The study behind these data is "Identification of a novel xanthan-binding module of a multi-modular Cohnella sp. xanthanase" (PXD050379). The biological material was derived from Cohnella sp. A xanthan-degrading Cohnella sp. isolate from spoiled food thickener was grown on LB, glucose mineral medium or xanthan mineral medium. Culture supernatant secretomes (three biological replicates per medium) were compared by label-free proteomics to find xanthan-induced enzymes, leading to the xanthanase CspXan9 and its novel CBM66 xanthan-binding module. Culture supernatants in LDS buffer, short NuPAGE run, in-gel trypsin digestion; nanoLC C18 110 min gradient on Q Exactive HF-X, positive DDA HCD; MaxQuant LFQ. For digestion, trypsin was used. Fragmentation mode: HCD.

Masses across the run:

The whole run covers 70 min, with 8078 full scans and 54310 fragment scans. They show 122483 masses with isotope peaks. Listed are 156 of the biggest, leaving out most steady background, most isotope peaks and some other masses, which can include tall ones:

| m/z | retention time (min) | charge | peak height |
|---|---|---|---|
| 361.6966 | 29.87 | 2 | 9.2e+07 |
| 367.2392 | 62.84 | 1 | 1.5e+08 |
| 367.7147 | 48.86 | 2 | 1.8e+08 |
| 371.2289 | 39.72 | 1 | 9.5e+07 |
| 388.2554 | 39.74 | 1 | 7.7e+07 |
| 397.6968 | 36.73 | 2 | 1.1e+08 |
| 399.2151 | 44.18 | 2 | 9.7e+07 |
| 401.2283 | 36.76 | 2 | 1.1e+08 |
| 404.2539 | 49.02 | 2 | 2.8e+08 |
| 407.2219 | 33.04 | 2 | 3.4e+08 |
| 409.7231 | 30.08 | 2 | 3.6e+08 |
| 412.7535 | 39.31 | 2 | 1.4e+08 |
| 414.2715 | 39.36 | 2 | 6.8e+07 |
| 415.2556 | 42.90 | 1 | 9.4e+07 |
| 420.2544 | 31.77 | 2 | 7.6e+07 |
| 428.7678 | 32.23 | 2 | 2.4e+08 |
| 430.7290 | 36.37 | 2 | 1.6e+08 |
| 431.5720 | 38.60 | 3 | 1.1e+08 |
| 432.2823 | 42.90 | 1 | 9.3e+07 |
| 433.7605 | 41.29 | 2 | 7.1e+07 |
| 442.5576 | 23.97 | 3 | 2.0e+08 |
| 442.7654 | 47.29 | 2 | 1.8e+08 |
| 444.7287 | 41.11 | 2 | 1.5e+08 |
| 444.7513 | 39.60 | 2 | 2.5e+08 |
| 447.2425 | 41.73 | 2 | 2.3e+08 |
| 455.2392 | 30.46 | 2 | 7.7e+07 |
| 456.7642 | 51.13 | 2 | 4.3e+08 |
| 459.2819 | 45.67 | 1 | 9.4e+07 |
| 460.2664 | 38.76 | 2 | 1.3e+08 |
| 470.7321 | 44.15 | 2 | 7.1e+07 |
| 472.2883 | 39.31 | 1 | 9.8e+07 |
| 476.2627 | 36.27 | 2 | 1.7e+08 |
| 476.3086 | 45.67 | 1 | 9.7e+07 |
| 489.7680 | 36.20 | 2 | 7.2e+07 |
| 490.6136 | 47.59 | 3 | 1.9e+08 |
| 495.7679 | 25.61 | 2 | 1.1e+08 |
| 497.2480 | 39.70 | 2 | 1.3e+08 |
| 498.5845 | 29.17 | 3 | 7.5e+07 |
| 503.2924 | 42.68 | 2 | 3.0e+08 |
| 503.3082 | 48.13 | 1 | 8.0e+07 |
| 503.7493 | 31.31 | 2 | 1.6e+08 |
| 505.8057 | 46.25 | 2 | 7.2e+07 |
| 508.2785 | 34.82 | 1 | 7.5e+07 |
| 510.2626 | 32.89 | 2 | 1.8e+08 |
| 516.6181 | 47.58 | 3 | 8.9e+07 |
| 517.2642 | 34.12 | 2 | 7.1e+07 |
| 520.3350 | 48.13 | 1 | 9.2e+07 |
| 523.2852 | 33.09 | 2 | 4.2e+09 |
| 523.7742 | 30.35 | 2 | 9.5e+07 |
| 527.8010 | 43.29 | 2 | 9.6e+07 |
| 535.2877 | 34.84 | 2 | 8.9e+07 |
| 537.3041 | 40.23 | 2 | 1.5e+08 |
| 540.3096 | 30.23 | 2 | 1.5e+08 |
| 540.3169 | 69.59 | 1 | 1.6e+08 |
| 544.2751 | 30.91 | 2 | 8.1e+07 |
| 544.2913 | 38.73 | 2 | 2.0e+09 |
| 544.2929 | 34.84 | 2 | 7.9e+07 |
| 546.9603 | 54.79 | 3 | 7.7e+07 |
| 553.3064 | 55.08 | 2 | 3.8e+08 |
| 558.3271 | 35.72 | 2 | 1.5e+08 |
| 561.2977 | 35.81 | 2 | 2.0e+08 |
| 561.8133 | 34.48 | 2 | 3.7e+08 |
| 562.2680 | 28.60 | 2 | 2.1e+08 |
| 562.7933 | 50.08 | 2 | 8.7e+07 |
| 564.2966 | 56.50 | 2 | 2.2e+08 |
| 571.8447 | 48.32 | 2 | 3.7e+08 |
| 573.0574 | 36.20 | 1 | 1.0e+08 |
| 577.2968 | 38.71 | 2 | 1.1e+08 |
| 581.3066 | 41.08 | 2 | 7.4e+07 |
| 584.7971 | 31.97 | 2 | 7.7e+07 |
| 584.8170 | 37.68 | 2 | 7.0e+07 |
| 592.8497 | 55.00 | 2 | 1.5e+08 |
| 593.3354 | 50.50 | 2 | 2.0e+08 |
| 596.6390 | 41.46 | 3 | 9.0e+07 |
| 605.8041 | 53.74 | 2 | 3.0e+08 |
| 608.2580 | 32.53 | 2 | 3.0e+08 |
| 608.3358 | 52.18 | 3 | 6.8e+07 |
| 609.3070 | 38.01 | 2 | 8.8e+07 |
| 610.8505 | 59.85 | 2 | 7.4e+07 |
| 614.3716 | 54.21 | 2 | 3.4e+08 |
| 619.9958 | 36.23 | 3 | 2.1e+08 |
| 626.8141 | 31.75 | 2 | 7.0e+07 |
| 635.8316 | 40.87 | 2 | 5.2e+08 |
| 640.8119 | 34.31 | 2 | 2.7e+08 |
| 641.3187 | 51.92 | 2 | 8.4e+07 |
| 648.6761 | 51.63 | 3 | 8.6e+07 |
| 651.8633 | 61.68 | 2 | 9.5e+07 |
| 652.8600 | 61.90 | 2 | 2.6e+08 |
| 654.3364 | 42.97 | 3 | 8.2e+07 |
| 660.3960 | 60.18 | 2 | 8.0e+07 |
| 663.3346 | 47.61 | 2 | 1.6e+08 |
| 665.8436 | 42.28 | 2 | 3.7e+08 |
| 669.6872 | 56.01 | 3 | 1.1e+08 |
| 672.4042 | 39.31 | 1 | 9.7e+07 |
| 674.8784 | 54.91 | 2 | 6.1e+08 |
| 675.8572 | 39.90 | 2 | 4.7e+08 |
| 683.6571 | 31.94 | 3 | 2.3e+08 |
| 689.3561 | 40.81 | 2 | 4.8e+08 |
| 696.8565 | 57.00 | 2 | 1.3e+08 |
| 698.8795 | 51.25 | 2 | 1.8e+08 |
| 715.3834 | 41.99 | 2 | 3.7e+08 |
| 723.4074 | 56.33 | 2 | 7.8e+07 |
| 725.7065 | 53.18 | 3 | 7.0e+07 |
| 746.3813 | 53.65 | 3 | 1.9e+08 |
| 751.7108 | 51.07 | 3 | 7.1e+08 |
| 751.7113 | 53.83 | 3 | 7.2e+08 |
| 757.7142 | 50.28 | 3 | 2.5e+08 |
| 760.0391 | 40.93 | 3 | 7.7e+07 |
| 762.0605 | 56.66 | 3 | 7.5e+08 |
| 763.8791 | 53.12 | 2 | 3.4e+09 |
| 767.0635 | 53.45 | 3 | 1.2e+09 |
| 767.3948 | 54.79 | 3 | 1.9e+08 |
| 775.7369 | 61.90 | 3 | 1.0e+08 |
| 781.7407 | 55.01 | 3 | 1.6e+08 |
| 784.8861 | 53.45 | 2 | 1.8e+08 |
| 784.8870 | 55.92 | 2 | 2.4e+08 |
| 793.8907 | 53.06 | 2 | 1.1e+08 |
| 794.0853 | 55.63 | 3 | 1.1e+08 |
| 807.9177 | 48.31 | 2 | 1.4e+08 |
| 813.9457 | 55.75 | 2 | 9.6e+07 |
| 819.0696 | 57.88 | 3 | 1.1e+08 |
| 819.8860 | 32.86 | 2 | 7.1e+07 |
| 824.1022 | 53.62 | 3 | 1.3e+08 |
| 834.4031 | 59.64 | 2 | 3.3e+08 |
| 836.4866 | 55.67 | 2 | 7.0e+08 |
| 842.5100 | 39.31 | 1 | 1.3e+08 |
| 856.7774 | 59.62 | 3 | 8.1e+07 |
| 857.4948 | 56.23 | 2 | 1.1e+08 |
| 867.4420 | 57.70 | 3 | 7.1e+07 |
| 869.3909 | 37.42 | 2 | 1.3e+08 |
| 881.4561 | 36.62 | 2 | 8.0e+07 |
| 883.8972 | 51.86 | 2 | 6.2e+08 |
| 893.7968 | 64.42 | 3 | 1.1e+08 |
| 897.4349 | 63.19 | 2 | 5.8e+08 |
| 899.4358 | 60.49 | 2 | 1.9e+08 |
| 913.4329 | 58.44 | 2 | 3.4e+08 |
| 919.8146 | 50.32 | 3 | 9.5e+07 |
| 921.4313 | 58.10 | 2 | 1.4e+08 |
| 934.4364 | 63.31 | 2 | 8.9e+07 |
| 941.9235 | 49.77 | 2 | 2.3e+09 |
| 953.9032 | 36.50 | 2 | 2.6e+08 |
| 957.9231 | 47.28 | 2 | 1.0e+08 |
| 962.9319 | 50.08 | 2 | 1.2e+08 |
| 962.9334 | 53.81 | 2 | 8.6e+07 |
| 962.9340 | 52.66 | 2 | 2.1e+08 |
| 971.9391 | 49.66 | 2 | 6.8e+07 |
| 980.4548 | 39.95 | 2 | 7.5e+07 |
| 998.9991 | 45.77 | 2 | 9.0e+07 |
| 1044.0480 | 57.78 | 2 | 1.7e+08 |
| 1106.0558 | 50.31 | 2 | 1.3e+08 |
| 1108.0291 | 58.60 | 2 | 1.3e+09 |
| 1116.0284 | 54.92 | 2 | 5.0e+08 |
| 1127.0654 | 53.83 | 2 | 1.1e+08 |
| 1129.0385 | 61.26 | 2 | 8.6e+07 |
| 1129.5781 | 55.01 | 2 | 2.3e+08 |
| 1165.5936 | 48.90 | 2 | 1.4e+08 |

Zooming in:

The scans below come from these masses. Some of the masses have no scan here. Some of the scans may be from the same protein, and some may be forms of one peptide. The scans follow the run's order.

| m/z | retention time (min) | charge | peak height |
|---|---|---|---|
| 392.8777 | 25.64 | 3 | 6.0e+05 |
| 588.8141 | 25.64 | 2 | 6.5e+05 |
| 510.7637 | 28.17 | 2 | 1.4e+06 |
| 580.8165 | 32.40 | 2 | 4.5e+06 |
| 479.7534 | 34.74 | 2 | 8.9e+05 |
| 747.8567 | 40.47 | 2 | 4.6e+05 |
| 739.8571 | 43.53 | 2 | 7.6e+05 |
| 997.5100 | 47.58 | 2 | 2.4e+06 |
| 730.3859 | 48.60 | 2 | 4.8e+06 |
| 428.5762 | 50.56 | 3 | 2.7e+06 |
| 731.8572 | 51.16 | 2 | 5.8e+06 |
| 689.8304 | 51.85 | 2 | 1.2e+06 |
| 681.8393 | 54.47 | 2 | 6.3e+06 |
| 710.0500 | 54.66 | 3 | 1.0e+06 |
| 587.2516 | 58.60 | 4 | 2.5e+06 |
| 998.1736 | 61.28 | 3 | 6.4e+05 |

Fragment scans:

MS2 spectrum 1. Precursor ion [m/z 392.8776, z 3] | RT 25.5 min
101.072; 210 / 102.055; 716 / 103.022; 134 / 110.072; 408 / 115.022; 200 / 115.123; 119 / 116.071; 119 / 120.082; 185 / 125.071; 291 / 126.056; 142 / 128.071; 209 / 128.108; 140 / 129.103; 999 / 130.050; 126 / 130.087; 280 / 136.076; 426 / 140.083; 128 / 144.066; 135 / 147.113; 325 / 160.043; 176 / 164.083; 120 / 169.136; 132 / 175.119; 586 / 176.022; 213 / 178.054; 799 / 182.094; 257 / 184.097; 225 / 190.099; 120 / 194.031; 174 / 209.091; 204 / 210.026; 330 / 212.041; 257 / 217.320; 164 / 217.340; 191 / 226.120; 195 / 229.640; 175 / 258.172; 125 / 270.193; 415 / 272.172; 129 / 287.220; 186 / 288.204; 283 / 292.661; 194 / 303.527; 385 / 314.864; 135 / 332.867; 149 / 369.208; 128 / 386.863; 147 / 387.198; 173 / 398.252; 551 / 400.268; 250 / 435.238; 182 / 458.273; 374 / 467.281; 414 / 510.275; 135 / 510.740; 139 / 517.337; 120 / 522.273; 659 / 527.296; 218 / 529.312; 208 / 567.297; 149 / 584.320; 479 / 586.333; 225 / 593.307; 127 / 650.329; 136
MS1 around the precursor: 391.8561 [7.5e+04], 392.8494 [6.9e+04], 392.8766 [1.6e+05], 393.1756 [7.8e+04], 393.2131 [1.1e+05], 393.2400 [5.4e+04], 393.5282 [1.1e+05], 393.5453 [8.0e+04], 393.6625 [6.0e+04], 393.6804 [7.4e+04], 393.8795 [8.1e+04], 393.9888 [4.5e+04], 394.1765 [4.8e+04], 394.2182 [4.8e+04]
Peak labels: y(1)+ +R at 175.119; y(2)+ +L at 288.204; y(3)+ +M[Oxidation] at 435.238; y(4)+ +S at 522.273; y(5)+ +A at 593.307; y(6)+ +G at 650.329; b(2)+ +RI at 270.193; b(3)+ +Q at 398.252; b(4)+ +E at 527.296; b(5)+ +G at 584.320; b(5)++ at 292.661; y(4)-CH4SO+ at 458.273; y(5)-CH4SO+ at 529.312; y(6)-CH4SO+ at 586.333; b(4)-NH3+ at 510.275; b(5)-NH3+ at 567.297; precursor-NH3+++ at 387.198; immonium Q at 101.072; immonium E at 102.055
Putative peptide: RIQEGASM[Oxidation]LR - 99%
Source protein: Pyridoxal 5'-phosphate synthase subunit PdxS (pdxS, A0ABT6TR61, Cohnella hashimotonis)

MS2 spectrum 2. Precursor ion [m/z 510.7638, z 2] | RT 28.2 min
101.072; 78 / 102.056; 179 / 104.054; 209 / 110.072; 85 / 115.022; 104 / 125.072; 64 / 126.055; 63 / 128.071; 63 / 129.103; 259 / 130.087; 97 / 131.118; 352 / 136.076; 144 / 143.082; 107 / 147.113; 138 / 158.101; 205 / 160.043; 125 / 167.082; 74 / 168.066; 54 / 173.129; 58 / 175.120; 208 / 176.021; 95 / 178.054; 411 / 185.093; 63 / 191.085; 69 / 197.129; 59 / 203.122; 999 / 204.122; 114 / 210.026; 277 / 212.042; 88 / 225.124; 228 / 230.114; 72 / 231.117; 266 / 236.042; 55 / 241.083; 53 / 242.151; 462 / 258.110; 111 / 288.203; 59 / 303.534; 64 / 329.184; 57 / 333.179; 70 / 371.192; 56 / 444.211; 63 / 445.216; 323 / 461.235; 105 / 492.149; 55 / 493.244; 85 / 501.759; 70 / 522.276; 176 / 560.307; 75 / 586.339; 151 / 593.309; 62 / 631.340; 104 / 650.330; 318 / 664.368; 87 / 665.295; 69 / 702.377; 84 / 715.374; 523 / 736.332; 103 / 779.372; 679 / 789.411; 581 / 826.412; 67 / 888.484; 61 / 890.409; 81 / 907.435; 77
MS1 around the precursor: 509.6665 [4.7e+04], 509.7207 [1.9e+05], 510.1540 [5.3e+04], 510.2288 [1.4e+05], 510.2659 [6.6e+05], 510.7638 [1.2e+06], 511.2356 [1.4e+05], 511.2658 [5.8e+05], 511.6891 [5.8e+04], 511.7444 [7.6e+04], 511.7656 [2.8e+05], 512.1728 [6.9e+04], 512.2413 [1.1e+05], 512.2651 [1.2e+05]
Compared with scan 1, this peptide measures about 156.10 Da lighter. Recurring here: that scan's y(1)+, y(2)+, y(4)+, y(5)+ and y(6)+. Moved by the same mass: scan 1's b(3)+ to 242.151 (b(2)+ here), b(4)+ to 371.192 (b(3)+ here).
Peak labels: y(1)+ +R at 175.120; y(2)+ +L at 288.203; y(4)+ +SM[Oxidation] at 522.276; y(5)+ +A at 593.309; y(6)+ +G at 650.330; y(7)+ +E at 779.372; y(8)+ +Q at 907.435; b(2)+ +IQ at 242.151; b(3)+ +E at 371.192; y(7)-CH4SO+ at 715.374; y(8)-NH3+ at 890.409; y(8)-H2O++ at 445.216; b(2)-NH3+ at 225.124; precursor-H2O++ at 501.759; int. EGA at 258.110; immonium Q at 101.072; immonium E at 102.056; immonium M at 104.054
Putative peptide: IQEGASM[Oxidation]LR - 99%
Source protein: Pyridoxal 5'-phosphate synthase subunit PdxS (pdxS, A0ABT6TR61, Cohnella hashimotonis)

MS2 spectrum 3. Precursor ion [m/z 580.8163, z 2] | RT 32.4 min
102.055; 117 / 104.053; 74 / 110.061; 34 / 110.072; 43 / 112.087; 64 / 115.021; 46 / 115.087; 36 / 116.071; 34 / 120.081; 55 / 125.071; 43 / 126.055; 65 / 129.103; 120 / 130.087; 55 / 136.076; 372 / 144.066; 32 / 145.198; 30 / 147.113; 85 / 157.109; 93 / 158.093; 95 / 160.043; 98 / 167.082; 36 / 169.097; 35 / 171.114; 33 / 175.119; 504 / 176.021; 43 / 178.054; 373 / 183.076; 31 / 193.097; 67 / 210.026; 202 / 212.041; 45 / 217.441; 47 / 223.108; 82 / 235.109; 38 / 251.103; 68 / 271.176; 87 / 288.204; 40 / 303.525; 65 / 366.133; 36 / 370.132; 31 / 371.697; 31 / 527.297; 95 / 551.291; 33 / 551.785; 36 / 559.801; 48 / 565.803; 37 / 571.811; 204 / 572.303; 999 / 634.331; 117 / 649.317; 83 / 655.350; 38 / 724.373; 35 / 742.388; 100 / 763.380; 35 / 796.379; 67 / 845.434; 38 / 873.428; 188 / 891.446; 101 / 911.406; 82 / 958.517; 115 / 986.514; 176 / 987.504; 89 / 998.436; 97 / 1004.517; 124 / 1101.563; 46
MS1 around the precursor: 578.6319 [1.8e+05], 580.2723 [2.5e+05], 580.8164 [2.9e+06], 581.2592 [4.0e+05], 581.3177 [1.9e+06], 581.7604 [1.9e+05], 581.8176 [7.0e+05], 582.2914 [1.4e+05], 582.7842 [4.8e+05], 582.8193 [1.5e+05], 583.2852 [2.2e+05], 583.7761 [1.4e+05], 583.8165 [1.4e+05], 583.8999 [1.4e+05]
Compared with scan 1, the neutral mass is about 15.99 Da lighter. The peaks in common include scan 1's b(4)+, y(1)+ and y(2)+. Moved by the same mass: that scan's y(6)+ to 634.331.
Peak labels: y(1)+ +R at 175.119; y(2)+ +L at 288.204; y(6)+ at 634.331; y(7)+ +E at 763.380; y(8)+ +Q at 891.446; y(9)+ +I at 1004.517; b(4)+ at 527.297; b(6)+ +GA at 655.350; b(7)+ +S at 742.388; b(7)++ at 371.697; b(8)+ +M at 873.428; b(9)+ +L at 986.514; y(1)-H2O+ at 157.109; y(1)-NH3+ at 158.093; y(2)-NH3+ at 271.176; y(9)-NH3+ at 987.504; b(7)-H2O+ at 724.373; a(8)+ at 845.434; a(9)+ at 958.517; precursor-H2O++ at 571.811; precursor-NH3++ at 572.303; immonium E at 102.055; immonium M at 104.053; immonium R-NH3 at 112.087
Putative peptide: RIQEGASMLR - 99%
Source protein: Pyridoxal 5'-phosphate synthase subunit PdxS (pdxS, A0ABT6TR61, Cohnella hashimotonis)

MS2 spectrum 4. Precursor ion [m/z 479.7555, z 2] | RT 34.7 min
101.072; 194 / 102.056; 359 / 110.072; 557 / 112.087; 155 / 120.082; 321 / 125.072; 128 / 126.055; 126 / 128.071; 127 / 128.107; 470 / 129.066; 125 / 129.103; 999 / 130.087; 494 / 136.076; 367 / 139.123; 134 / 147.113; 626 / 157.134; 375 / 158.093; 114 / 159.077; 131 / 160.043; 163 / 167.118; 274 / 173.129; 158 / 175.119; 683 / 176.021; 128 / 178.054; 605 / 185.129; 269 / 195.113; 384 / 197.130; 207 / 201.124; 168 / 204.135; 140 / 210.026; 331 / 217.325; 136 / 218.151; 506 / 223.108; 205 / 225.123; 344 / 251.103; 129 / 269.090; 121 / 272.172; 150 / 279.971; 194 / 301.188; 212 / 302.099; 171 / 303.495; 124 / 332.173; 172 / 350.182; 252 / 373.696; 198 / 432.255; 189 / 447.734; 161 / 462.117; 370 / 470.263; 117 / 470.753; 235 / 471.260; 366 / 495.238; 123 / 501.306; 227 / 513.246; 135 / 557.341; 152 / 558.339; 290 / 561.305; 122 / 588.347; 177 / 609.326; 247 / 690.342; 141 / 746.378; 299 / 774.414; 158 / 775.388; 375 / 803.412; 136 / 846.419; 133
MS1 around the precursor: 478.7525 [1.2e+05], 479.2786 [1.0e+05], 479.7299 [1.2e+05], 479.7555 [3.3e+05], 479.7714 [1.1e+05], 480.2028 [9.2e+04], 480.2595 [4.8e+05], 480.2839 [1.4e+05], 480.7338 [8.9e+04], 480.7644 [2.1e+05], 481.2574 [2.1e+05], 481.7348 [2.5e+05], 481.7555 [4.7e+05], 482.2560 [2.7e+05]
Peak labels: y(1)+ +K at 147.113; y(2)+ +A at 218.151; y(5)+ +YVE at 609.326; y(6)+ +H at 746.378; y(6)++ at 373.696; y(7)+ +G at 803.412; b(3)+ +[Acetyl]-IGH at 350.182; b(4)+ +Y at 513.246; y(1)-H2O+ at 129.103; y(1)-NH3+ at 130.087; y(2)-NH3+ at 201.124; b(2)-H2O+ at 195.113; b(3)-H2O+ at 332.173; b(4)-H2O+ at 495.238; a(1)+ at 128.107; a(2)+ at 185.129; precursor-H2O++ at 470.753; immonium E at 102.056; immonium H at 110.072; immonium Y at 136.076
Putative peptide: [Acetyl]-IGHYVEAK - 80%
Source protein: Pyridoxal 5'-phosphate synthase subunit PdxS (pdxS, A0ABT6TR61, Cohnella hashimotonis), if the peptide is right

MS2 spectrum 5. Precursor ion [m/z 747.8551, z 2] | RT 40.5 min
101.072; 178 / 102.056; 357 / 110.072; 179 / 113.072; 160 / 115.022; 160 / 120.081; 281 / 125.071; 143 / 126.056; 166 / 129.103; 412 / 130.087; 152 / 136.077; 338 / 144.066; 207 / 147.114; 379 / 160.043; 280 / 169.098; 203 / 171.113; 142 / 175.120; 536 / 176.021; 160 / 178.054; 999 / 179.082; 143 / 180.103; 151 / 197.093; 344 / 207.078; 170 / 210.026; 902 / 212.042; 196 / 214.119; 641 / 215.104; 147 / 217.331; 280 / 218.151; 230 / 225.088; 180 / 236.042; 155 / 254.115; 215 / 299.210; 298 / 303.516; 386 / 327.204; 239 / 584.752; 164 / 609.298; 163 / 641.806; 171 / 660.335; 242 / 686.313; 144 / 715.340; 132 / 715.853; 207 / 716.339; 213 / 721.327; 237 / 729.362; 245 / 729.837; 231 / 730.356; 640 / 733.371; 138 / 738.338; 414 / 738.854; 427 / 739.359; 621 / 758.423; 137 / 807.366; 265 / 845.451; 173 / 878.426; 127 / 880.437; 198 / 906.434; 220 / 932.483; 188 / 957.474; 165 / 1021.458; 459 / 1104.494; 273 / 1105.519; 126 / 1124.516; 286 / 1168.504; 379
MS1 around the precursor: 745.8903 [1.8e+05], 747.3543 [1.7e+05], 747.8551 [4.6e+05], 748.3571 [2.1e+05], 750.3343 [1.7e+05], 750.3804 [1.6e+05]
Peak labels: y(1)+ +K at 147.114; y(2)+ +A at 218.151; y(6)+ at 660.335; y(7)+ +M[Oxidation] at 807.366; y(8)+ +V at 906.434; y(9)+ +D at 1021.458; y(10)+ +M[Oxidation] at 1168.504; y(10)++ at 584.752; b(3)+ +GGV at 214.119; b(4)+ +I at 327.204; y(1)-H2O+ at 129.103; y(1)-NH3+ at 130.087; a(4)+ at 299.210; precursor-CH4SO++ at 715.853; precursor-H2O++ at 738.854; immonium Q at 101.072; immonium E at 102.056; precursor-H2O++ M+1 at 739.359
Putative peptide: GGVIM[Oxidation]DVM[Oxidation]NAEQAK - 99%
Source protein: Pyridoxal 5'-phosphate synthase subunit PdxS (pdxS, A0ABT6TR61, Cohnella hashimotonis)

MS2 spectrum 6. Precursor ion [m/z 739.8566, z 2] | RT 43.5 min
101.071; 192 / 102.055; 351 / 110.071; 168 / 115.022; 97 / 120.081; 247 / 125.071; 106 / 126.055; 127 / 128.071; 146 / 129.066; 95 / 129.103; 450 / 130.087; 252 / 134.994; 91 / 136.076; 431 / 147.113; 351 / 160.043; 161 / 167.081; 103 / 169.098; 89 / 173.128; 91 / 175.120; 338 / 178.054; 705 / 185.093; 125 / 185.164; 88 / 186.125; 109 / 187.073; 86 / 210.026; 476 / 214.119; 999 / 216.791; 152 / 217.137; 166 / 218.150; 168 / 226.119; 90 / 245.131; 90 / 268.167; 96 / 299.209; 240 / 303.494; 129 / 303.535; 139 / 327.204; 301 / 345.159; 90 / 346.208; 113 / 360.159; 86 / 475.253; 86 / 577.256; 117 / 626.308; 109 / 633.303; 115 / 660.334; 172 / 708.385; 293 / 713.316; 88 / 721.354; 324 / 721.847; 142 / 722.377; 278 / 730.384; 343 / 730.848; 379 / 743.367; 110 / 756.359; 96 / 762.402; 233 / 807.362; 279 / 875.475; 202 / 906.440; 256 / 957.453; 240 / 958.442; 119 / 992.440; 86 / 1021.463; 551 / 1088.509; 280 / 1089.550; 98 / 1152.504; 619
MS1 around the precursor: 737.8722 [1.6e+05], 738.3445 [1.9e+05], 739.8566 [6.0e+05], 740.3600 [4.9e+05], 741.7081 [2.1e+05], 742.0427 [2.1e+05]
Compared with scan 5, the neutral mass is about 16.00 Da lighter. Recurring here: that scan's b(3)+, b(4)+, y(1)+, y(2)+, y(6)+, y(7)+, y(8)+ and y(9)+. Shifted by that mass: that scan's y(10)+ to 1152.504.
Peak labels: y(1)+ +K at 147.113; y(2)+ +A at 218.150; y(3)+ +Q at 346.208; y(4)+ +E at 475.253; y(6)+ +NA at 660.334; y(7)+ +M[Oxidation] at 807.362; y(8)+ +V at 906.440; y(9)+ +D at 1021.463; y(10)+ +M at 1152.504; y(11)++ +I at 633.303; b(3)+ +GGV at 214.119; b(4)+ +I at 327.204; y(1)-H2O+ at 129.103; y(1)-NH3+ at 130.087; y(7)-CH4SO+ at 743.367; y(10)-CH4SO+ at 1088.509; a(3)+ at 186.125; a(4)+ at 299.209; precursor-H2O++ at 730.848; int. IMD at 360.159; immonium Q at 101.071; immonium E at 102.055
Putative peptide: GGVIMDVM[Oxidation]NAEQAK - 99%
Source protein: Pyridoxal 5'-phosphate synthase subunit PdxS (pdxS, A0ABT6TR61, Cohnella hashimotonis)

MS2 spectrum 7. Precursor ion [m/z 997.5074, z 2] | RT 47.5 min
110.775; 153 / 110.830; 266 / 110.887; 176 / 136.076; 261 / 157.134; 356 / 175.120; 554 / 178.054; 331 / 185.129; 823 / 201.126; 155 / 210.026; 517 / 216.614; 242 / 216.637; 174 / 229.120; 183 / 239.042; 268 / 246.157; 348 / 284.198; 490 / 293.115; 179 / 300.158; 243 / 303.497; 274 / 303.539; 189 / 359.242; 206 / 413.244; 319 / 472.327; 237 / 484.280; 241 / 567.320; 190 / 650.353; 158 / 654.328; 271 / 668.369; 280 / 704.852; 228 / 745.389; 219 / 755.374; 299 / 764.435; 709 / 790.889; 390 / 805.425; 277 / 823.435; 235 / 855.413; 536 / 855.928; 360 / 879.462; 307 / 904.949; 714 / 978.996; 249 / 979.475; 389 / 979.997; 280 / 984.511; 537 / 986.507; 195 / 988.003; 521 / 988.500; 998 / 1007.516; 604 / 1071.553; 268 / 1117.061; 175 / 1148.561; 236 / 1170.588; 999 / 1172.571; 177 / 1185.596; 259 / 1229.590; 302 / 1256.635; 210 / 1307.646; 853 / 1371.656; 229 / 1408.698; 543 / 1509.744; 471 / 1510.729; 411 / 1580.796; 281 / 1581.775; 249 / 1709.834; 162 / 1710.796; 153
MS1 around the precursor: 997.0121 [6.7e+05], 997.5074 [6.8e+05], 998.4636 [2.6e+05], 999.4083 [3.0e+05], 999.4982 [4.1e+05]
Peak labels: y(1)+ +R at 175.120; y(2)+ +A at 246.157; y(3)+ +I at 359.242; y(4)+ +L at 472.327; y(6)+ +YE at 764.435; y(7)+ +D at 879.462; y(12)+ at 1510.729; y(13)+ +A at 1581.775; y(14)+ +E at 1710.796; b(2)+ +AI at 185.129; b(3)+ +V at 284.198; b(4)+ +E at 413.244; b(5)+ +A at 484.280; b(8)+ +TTH at 823.435; b(9)+ +Y at 986.507; b(6)-H2O+ at 567.320; b(7)-H2O+ at 668.369; b(8)-H2O+ at 805.425; a(2)+ at 157.134; precursor-H2O++ at 988.500; int. VEA at 300.158; immonium Y at 136.076
Putative peptide: AIVEATTHYEDYELIAR - 99%
Source protein: Pyridoxal 5'-phosphate synthase subunit PdxS (pdxS, A0ABT6TR61, Cohnella hashimotonis)

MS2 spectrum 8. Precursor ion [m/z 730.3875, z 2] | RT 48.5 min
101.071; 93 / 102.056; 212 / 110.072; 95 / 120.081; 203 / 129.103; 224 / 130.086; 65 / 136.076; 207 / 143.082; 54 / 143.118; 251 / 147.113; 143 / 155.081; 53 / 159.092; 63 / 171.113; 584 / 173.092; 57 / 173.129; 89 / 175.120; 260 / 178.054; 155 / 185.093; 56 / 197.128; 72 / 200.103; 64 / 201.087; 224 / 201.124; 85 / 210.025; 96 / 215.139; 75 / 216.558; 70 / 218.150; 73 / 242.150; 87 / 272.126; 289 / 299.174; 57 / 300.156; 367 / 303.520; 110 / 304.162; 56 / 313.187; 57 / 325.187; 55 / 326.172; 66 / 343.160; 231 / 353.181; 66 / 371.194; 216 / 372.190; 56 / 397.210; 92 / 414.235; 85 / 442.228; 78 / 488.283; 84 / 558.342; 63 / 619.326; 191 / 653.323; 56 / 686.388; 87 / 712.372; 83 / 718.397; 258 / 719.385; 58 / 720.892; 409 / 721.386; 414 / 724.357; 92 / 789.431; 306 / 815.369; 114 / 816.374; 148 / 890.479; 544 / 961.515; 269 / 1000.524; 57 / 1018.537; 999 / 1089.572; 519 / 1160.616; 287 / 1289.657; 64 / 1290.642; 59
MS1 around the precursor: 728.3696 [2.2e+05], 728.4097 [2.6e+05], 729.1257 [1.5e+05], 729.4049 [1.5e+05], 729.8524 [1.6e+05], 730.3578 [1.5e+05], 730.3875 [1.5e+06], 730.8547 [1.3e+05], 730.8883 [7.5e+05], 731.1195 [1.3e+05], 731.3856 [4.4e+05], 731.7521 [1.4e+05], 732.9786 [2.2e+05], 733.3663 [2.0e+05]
Peak labels: y(1)+ +R at 175.120; y(2)+ +E at 304.162; y(4)+ +AL at 488.283; y(5)+ +M at 619.326; y(6)+ +V at 718.397; y(7)+ +A at 789.431; y(8)+ +T at 890.479; y(9)+ +A at 961.515; y(10)+ +G at 1018.537; y(11)+ +A at 1089.572; y(12)+ +A at 1160.616; y(13)+ +E at 1289.657; b(2)+ +VA at 171.113; b(3)+ +E at 300.156; b(4)+ +A at 371.194; b(5)+ +A at 442.228; y(10)-H2O+ at 1000.524; b(4)-H2O+ at 353.181; b(8)-H2O+ at 653.323; b(9)-H2O+ at 724.357; a(2)+ at 143.118; a(5)+ at 414.235; precursor-H2O++ at 721.386; int. AA at 143.082; int. AT-H2O at 155.081; int. AT at 173.092; int. AAG at 200.103; int. AE at 201.087; int. AEA at 272.126; int. AEAA at 343.160; immonium E at 102.056
Putative peptide: VAEAAGATAVMALER - 99%
Source protein: Pyridoxal 5'-phosphate synthase subunit PdxS (pdxS, A0ABT6TR61, Cohnella hashimotonis)

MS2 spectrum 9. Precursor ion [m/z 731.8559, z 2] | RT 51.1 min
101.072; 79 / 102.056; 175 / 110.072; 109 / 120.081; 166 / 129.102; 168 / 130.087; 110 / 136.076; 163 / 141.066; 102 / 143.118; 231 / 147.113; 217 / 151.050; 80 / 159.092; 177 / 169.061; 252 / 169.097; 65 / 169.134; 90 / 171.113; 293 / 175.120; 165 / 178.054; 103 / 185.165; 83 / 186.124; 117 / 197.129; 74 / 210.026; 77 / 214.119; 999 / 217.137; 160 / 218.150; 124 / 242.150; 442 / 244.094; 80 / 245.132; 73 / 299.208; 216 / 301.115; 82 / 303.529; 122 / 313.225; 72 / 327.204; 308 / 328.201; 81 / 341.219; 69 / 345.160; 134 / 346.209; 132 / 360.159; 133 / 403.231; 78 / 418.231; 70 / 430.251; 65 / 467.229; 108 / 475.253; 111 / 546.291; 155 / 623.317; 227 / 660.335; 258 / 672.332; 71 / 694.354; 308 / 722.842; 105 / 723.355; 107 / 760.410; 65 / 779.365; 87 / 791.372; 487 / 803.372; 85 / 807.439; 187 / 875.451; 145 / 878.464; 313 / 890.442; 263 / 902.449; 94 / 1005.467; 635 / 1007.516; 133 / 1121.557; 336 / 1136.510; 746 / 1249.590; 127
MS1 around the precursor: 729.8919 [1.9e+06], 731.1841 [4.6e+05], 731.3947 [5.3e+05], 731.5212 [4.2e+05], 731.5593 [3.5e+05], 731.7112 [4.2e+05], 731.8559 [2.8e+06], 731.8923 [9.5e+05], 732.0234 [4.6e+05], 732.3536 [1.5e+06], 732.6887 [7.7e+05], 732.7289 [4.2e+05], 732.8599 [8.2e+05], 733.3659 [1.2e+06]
Against scan 6, the neutral mass is about 16.00 Da lighter. Recurring here: scan 6's b(3)+, b(4)+, y(1)+, y(2)+, y(3)+, y(4)+ and y(6)+. Shifted by that mass: that scan's y(7)+ to 791.372, y(8)+ to 890.442, y(9)+ to 1005.467, y(10)+ to 1136.510.
Peak labels: y(1)+ +K at 147.113; y(2)+ +A at 218.150; y(3)+ +Q at 346.209; y(4)+ +E at 475.253; y(5)+ +A at 546.291; y(6)+ +N at 660.335; y(7)+ +M at 791.372; y(8)+ +V at 890.442; y(9)+ +D at 1005.467; y(10)+ +M at 1136.510; y(11)+ +I at 1249.590; b(3)+ +GGV at 214.119; b(4)+ +I at 327.204; b(7)+ +MDV at 672.332; b(8)+ +M at 803.372; y(1)-H2O+ at 129.102; y(1)-NH3+ at 130.087; y(3)-H2O+ at 328.201; a(3)+ at 186.124; a(4)+ at 299.208; int. IM-CO at 217.137; int. IM at 245.132; int. VMN at 345.160; int. IMD at 360.159; immonium Q at 101.072; immonium E at 102.056
Putative peptide: GGVIMDVMNAEQAK - 99%
Source protein: Pyridoxal 5'-phosphate synthase subunit PdxS (pdxS, A0ABT6TR61, Cohnella hashimotonis)

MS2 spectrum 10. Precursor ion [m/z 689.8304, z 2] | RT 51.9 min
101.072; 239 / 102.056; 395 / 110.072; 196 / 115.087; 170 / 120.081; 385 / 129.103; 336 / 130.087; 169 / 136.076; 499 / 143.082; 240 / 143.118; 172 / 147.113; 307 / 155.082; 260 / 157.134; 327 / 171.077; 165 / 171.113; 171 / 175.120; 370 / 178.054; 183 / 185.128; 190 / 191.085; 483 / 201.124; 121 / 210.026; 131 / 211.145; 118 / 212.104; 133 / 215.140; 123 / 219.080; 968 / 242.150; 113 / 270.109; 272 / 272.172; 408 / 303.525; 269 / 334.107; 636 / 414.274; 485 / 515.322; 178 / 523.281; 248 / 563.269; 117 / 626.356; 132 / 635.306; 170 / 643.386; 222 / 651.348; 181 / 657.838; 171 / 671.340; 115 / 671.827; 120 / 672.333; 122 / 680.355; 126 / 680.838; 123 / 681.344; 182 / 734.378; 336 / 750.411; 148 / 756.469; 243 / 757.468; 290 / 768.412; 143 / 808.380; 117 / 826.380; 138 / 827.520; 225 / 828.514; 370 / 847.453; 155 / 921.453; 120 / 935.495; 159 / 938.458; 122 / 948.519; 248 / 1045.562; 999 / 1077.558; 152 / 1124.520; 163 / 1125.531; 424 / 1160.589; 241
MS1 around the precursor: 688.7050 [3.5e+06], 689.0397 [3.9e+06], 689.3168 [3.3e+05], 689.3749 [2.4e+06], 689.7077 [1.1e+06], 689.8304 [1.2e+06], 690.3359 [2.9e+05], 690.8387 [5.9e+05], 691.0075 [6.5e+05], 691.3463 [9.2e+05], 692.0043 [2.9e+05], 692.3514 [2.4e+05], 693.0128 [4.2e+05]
Peak labels: y(1)+ +K at 147.113; y(5)+ at 635.306; y(6)+ +V at 734.378; y(7)+ +I at 847.453; y(9)+ +PT at 1045.562; y(9)++ at 523.281; y(10)+ +D at 1160.589; b(2)+ +M[Oxidation]A at 219.080; b(3)+ +D at 334.107; y(1)-H2O+ at 129.103; y(1)-NH3+ at 130.087; b(2)-CH4SO+ at 155.082; b(3)-CH4SO+ at 270.109; a(2)+ at 191.085; precursor-CH4SO++ at 657.838; immonium E at 102.056
Putative peptide: M[Oxidation]ADPTIVEEVMK - 90%
Source protein: Pyridoxal 5'-phosphate synthase subunit PdxS (pdxS, A0ABT6TR61, Cohnella hashimotonis)

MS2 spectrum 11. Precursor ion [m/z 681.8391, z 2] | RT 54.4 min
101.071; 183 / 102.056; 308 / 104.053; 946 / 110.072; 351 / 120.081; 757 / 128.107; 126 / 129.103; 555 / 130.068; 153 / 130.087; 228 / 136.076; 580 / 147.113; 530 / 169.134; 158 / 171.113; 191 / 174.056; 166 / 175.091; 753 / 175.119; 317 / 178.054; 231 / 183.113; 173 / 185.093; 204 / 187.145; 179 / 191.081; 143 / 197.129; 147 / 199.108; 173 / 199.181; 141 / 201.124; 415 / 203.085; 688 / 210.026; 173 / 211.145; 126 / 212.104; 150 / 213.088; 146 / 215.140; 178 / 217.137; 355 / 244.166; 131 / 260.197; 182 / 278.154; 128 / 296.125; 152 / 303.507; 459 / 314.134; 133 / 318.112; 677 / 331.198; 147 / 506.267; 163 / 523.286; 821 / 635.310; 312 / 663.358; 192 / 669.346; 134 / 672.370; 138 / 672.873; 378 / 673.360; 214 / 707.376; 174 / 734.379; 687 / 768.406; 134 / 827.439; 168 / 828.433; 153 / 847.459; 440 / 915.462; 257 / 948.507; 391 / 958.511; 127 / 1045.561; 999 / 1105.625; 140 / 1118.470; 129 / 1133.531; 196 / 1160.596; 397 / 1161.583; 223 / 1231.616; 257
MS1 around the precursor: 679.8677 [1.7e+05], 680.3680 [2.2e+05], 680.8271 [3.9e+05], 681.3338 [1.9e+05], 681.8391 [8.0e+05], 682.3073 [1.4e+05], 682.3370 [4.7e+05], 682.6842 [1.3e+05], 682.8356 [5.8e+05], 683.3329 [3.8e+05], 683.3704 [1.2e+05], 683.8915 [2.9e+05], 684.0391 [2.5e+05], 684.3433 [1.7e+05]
Compared with scan 10, this peptide measures about 15.98 Da lighter. Shared peaks include that scan's y(1)+, y(5)+, y(6)+, y(7)+, y(9)+, y(9)++ and y(10)+.
Peak labels: y(1)+ +K at 147.113; y(2)+ +M at 278.154; y(4)+ +EV at 506.267; y(5)+ +E at 635.310; y(6)+ +V at 734.379; y(7)+ +I at 847.459; y(8)+ +T at 948.507; y(9)+ +P at 1045.561; y(9)++ at 523.286; y(10)+ +D at 1160.596; y(11)+ +A at 1231.616; b(2)+ +MA at 203.085; b(3)+ +D at 318.112; y(1)-H2O+ at 129.103; y(1)-NH3+ at 130.087; a(2)+ at 175.091; int. PT-CO at 171.113; int. DP-CO at 185.093; int. TI-CO at 187.145; int. TI-H2O at 197.129; int. PT at 199.108; int. DP at 213.088; int. TI at 215.140; int. DPT-H2O at 296.125; int. DPT at 314.134; int. PTIVEE at 669.346; immonium E at 102.056; immonium M at 104.053
Putative peptide: MADPTIVEEVMK - 99%
Source protein: Pyridoxal 5'-phosphate synthase subunit PdxS (pdxS, A0ABT6TR61, Cohnella hashimotonis)

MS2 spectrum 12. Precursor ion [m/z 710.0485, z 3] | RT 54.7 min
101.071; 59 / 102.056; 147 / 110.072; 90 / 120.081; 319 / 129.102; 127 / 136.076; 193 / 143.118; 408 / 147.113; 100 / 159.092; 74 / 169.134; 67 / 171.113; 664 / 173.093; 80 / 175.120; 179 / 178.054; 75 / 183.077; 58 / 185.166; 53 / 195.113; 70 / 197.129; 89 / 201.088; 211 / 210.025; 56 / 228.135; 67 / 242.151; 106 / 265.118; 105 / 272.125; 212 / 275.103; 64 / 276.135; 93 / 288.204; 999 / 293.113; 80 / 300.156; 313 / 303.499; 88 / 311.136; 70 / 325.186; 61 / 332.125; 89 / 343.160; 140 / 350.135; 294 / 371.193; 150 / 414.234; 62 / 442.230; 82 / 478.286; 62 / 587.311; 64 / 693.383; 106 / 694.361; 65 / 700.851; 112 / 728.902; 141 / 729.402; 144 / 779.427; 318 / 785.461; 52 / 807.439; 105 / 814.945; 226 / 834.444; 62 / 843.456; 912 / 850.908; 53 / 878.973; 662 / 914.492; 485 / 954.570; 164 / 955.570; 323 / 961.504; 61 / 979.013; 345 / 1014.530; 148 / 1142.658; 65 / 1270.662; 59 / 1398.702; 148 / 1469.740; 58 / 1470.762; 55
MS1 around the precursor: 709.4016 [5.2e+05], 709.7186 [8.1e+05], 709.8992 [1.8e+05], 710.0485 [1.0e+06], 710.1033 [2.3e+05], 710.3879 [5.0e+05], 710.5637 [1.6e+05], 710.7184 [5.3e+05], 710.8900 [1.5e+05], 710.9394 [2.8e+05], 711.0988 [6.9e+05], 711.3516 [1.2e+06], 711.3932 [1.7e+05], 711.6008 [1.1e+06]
Peak labels: y(1)+ +R at 175.120; y(2)+ +I at 288.204; y(5)+ +PSD at 587.311; y(12)++ at 693.383; y(13)++ +A at 728.902; y(14)++ +T at 779.427; y(15)++ +A at 814.945; y(16)++ +G at 843.456; y(17)++ +A at 878.973; y(18)++ +A at 914.492; y(19)++ +E at 979.013; y(20)++ +A at 1014.530; b(2)+ +VA at 171.113; b(3)+ +E at 300.156; b(4)+ +A at 371.193; b(5)+ +A at 442.230; y(16)-H2O++ at 834.444; a(2)+ at 143.118; a(5)+ at 414.234; int. VP-CO at 169.134; int. AT at 173.093; int. AE-H2O at 183.077; int. VP at 197.129; int. AE at 201.088; int. AEA at 272.125; int. AEAA at 343.160; immonium E at 102.056; y(13)++ M+1 at 729.402
Putative peptide: VAEAAGATAVMALERVPSDIR picked at isotope +1 - 98%
Source protein: Pyridoxal 5'-phosphate synthase subunit PdxS (pdxS, A0ABT6TR61, Cohnella hashimotonis)

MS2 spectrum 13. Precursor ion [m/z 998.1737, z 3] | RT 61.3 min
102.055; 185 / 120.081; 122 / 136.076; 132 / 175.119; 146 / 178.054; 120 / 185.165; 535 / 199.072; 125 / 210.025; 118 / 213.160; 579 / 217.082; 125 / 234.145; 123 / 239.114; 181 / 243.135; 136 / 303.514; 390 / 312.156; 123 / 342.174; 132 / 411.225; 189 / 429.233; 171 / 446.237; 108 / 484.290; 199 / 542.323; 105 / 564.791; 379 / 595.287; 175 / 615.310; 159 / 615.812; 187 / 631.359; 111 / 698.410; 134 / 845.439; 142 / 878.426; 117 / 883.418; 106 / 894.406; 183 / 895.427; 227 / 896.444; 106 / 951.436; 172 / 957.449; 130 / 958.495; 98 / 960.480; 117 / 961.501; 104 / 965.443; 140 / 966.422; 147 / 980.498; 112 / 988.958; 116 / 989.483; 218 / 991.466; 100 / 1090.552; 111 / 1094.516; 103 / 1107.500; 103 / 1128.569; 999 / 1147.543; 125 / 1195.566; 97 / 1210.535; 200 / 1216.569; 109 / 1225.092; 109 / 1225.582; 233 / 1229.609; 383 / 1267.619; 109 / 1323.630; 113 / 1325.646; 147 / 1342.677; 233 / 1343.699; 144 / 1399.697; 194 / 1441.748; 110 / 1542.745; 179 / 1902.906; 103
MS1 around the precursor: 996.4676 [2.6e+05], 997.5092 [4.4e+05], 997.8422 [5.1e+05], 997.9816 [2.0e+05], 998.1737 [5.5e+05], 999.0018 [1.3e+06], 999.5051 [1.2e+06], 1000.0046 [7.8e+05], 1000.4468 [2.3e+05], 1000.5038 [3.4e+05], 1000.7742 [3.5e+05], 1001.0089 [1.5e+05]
Peak labels: y(2)+ +SK at 234.145; y(4)+ +HI at 484.290; y(5)+ +F at 631.359; y(7)+ +DV at 845.439; y(8)+ +D at 960.480; y(10)+ +PA at 1128.569; y(10)++ at 564.791; y(11)+ +T at 1229.609; y(11)++ at 615.310; y(12)+ +L at 1342.677; y(13)+ +V at 1441.748; y(22)++ at 1225.092; b(2)+ +VL at 213.160; b(4)+ +ES at 429.233; b(5)+ +L at 542.323; b(7)+ +GV at 698.410; y(22)-NH3++ at 1216.569; b(4)-H2O+ at 411.225; b(9)-H2O+ at 958.495; a(2)+ at 185.165; int. ES-H2O at 199.072; int. ES at 217.082; int. LE at 243.135; immonium E at 102.055; immonium F at 120.081; immonium Y at 136.076; y(11)++ M+1 at 615.812
Putative peptide: VLESLGVDYIDESEVLTPADDVFHISK picked at isotope +2 - 99%
Source protein: Pyridoxal 5'-phosphate synthase subunit PdxS (pdxS, A0ABT6TR61, Cohnella hashimotonis)

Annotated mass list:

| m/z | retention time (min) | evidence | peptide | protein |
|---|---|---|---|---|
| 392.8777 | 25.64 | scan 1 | RIQEGASM[Oxidation]LR | pdxS |
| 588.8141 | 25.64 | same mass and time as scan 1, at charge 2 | RIQEGASM[Oxidation]LR | pdxS |
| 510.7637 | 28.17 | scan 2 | IQEGASM[Oxidation]LR | pdxS |
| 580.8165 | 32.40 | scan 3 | RIQEGASMLR | pdxS |
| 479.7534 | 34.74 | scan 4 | [Acetyl]-IGHYVEAK (uncertain) | pdxS, if the peptide is right |
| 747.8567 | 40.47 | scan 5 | GGVIM[Oxidation]DVM[Oxidation]NAEQAK | pdxS |
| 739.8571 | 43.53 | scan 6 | GGVIMDVM[Oxidation]NAEQAK | pdxS |
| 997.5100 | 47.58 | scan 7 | AIVEATTHYEDYELIAR | pdxS |
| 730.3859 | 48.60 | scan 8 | VAEAAGATAVMALER | pdxS |
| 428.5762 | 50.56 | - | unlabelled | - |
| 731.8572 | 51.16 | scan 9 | GGVIMDVMNAEQAK | pdxS |
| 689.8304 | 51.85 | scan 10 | M[Oxidation]ADPTIVEEVMK | pdxS |
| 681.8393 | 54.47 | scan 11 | MADPTIVEEVMK | pdxS |
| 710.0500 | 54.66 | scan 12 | VAEAAGATAVMALERVPSDIR picked at isotope +1 | pdxS |
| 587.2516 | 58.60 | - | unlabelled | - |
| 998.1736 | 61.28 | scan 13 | VLESLGVDYIDESEVLTPADDVFHISK picked at isotope +2 | pdxS |

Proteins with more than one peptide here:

- Scans 1, 2, 3, 5, 6, 7, 8, 9, 10, 11, 12 and 13: 8 peptides of Pyridoxal 5'-phosphate synthase subunit PdxS (pdxS, A0ABT6TR61, Cohnella hashimotonis). These scans cover residues 18-52, 60-71, 91-117, 137-146 and 249-265 of its 293 residues. Scan 4 may belong here too.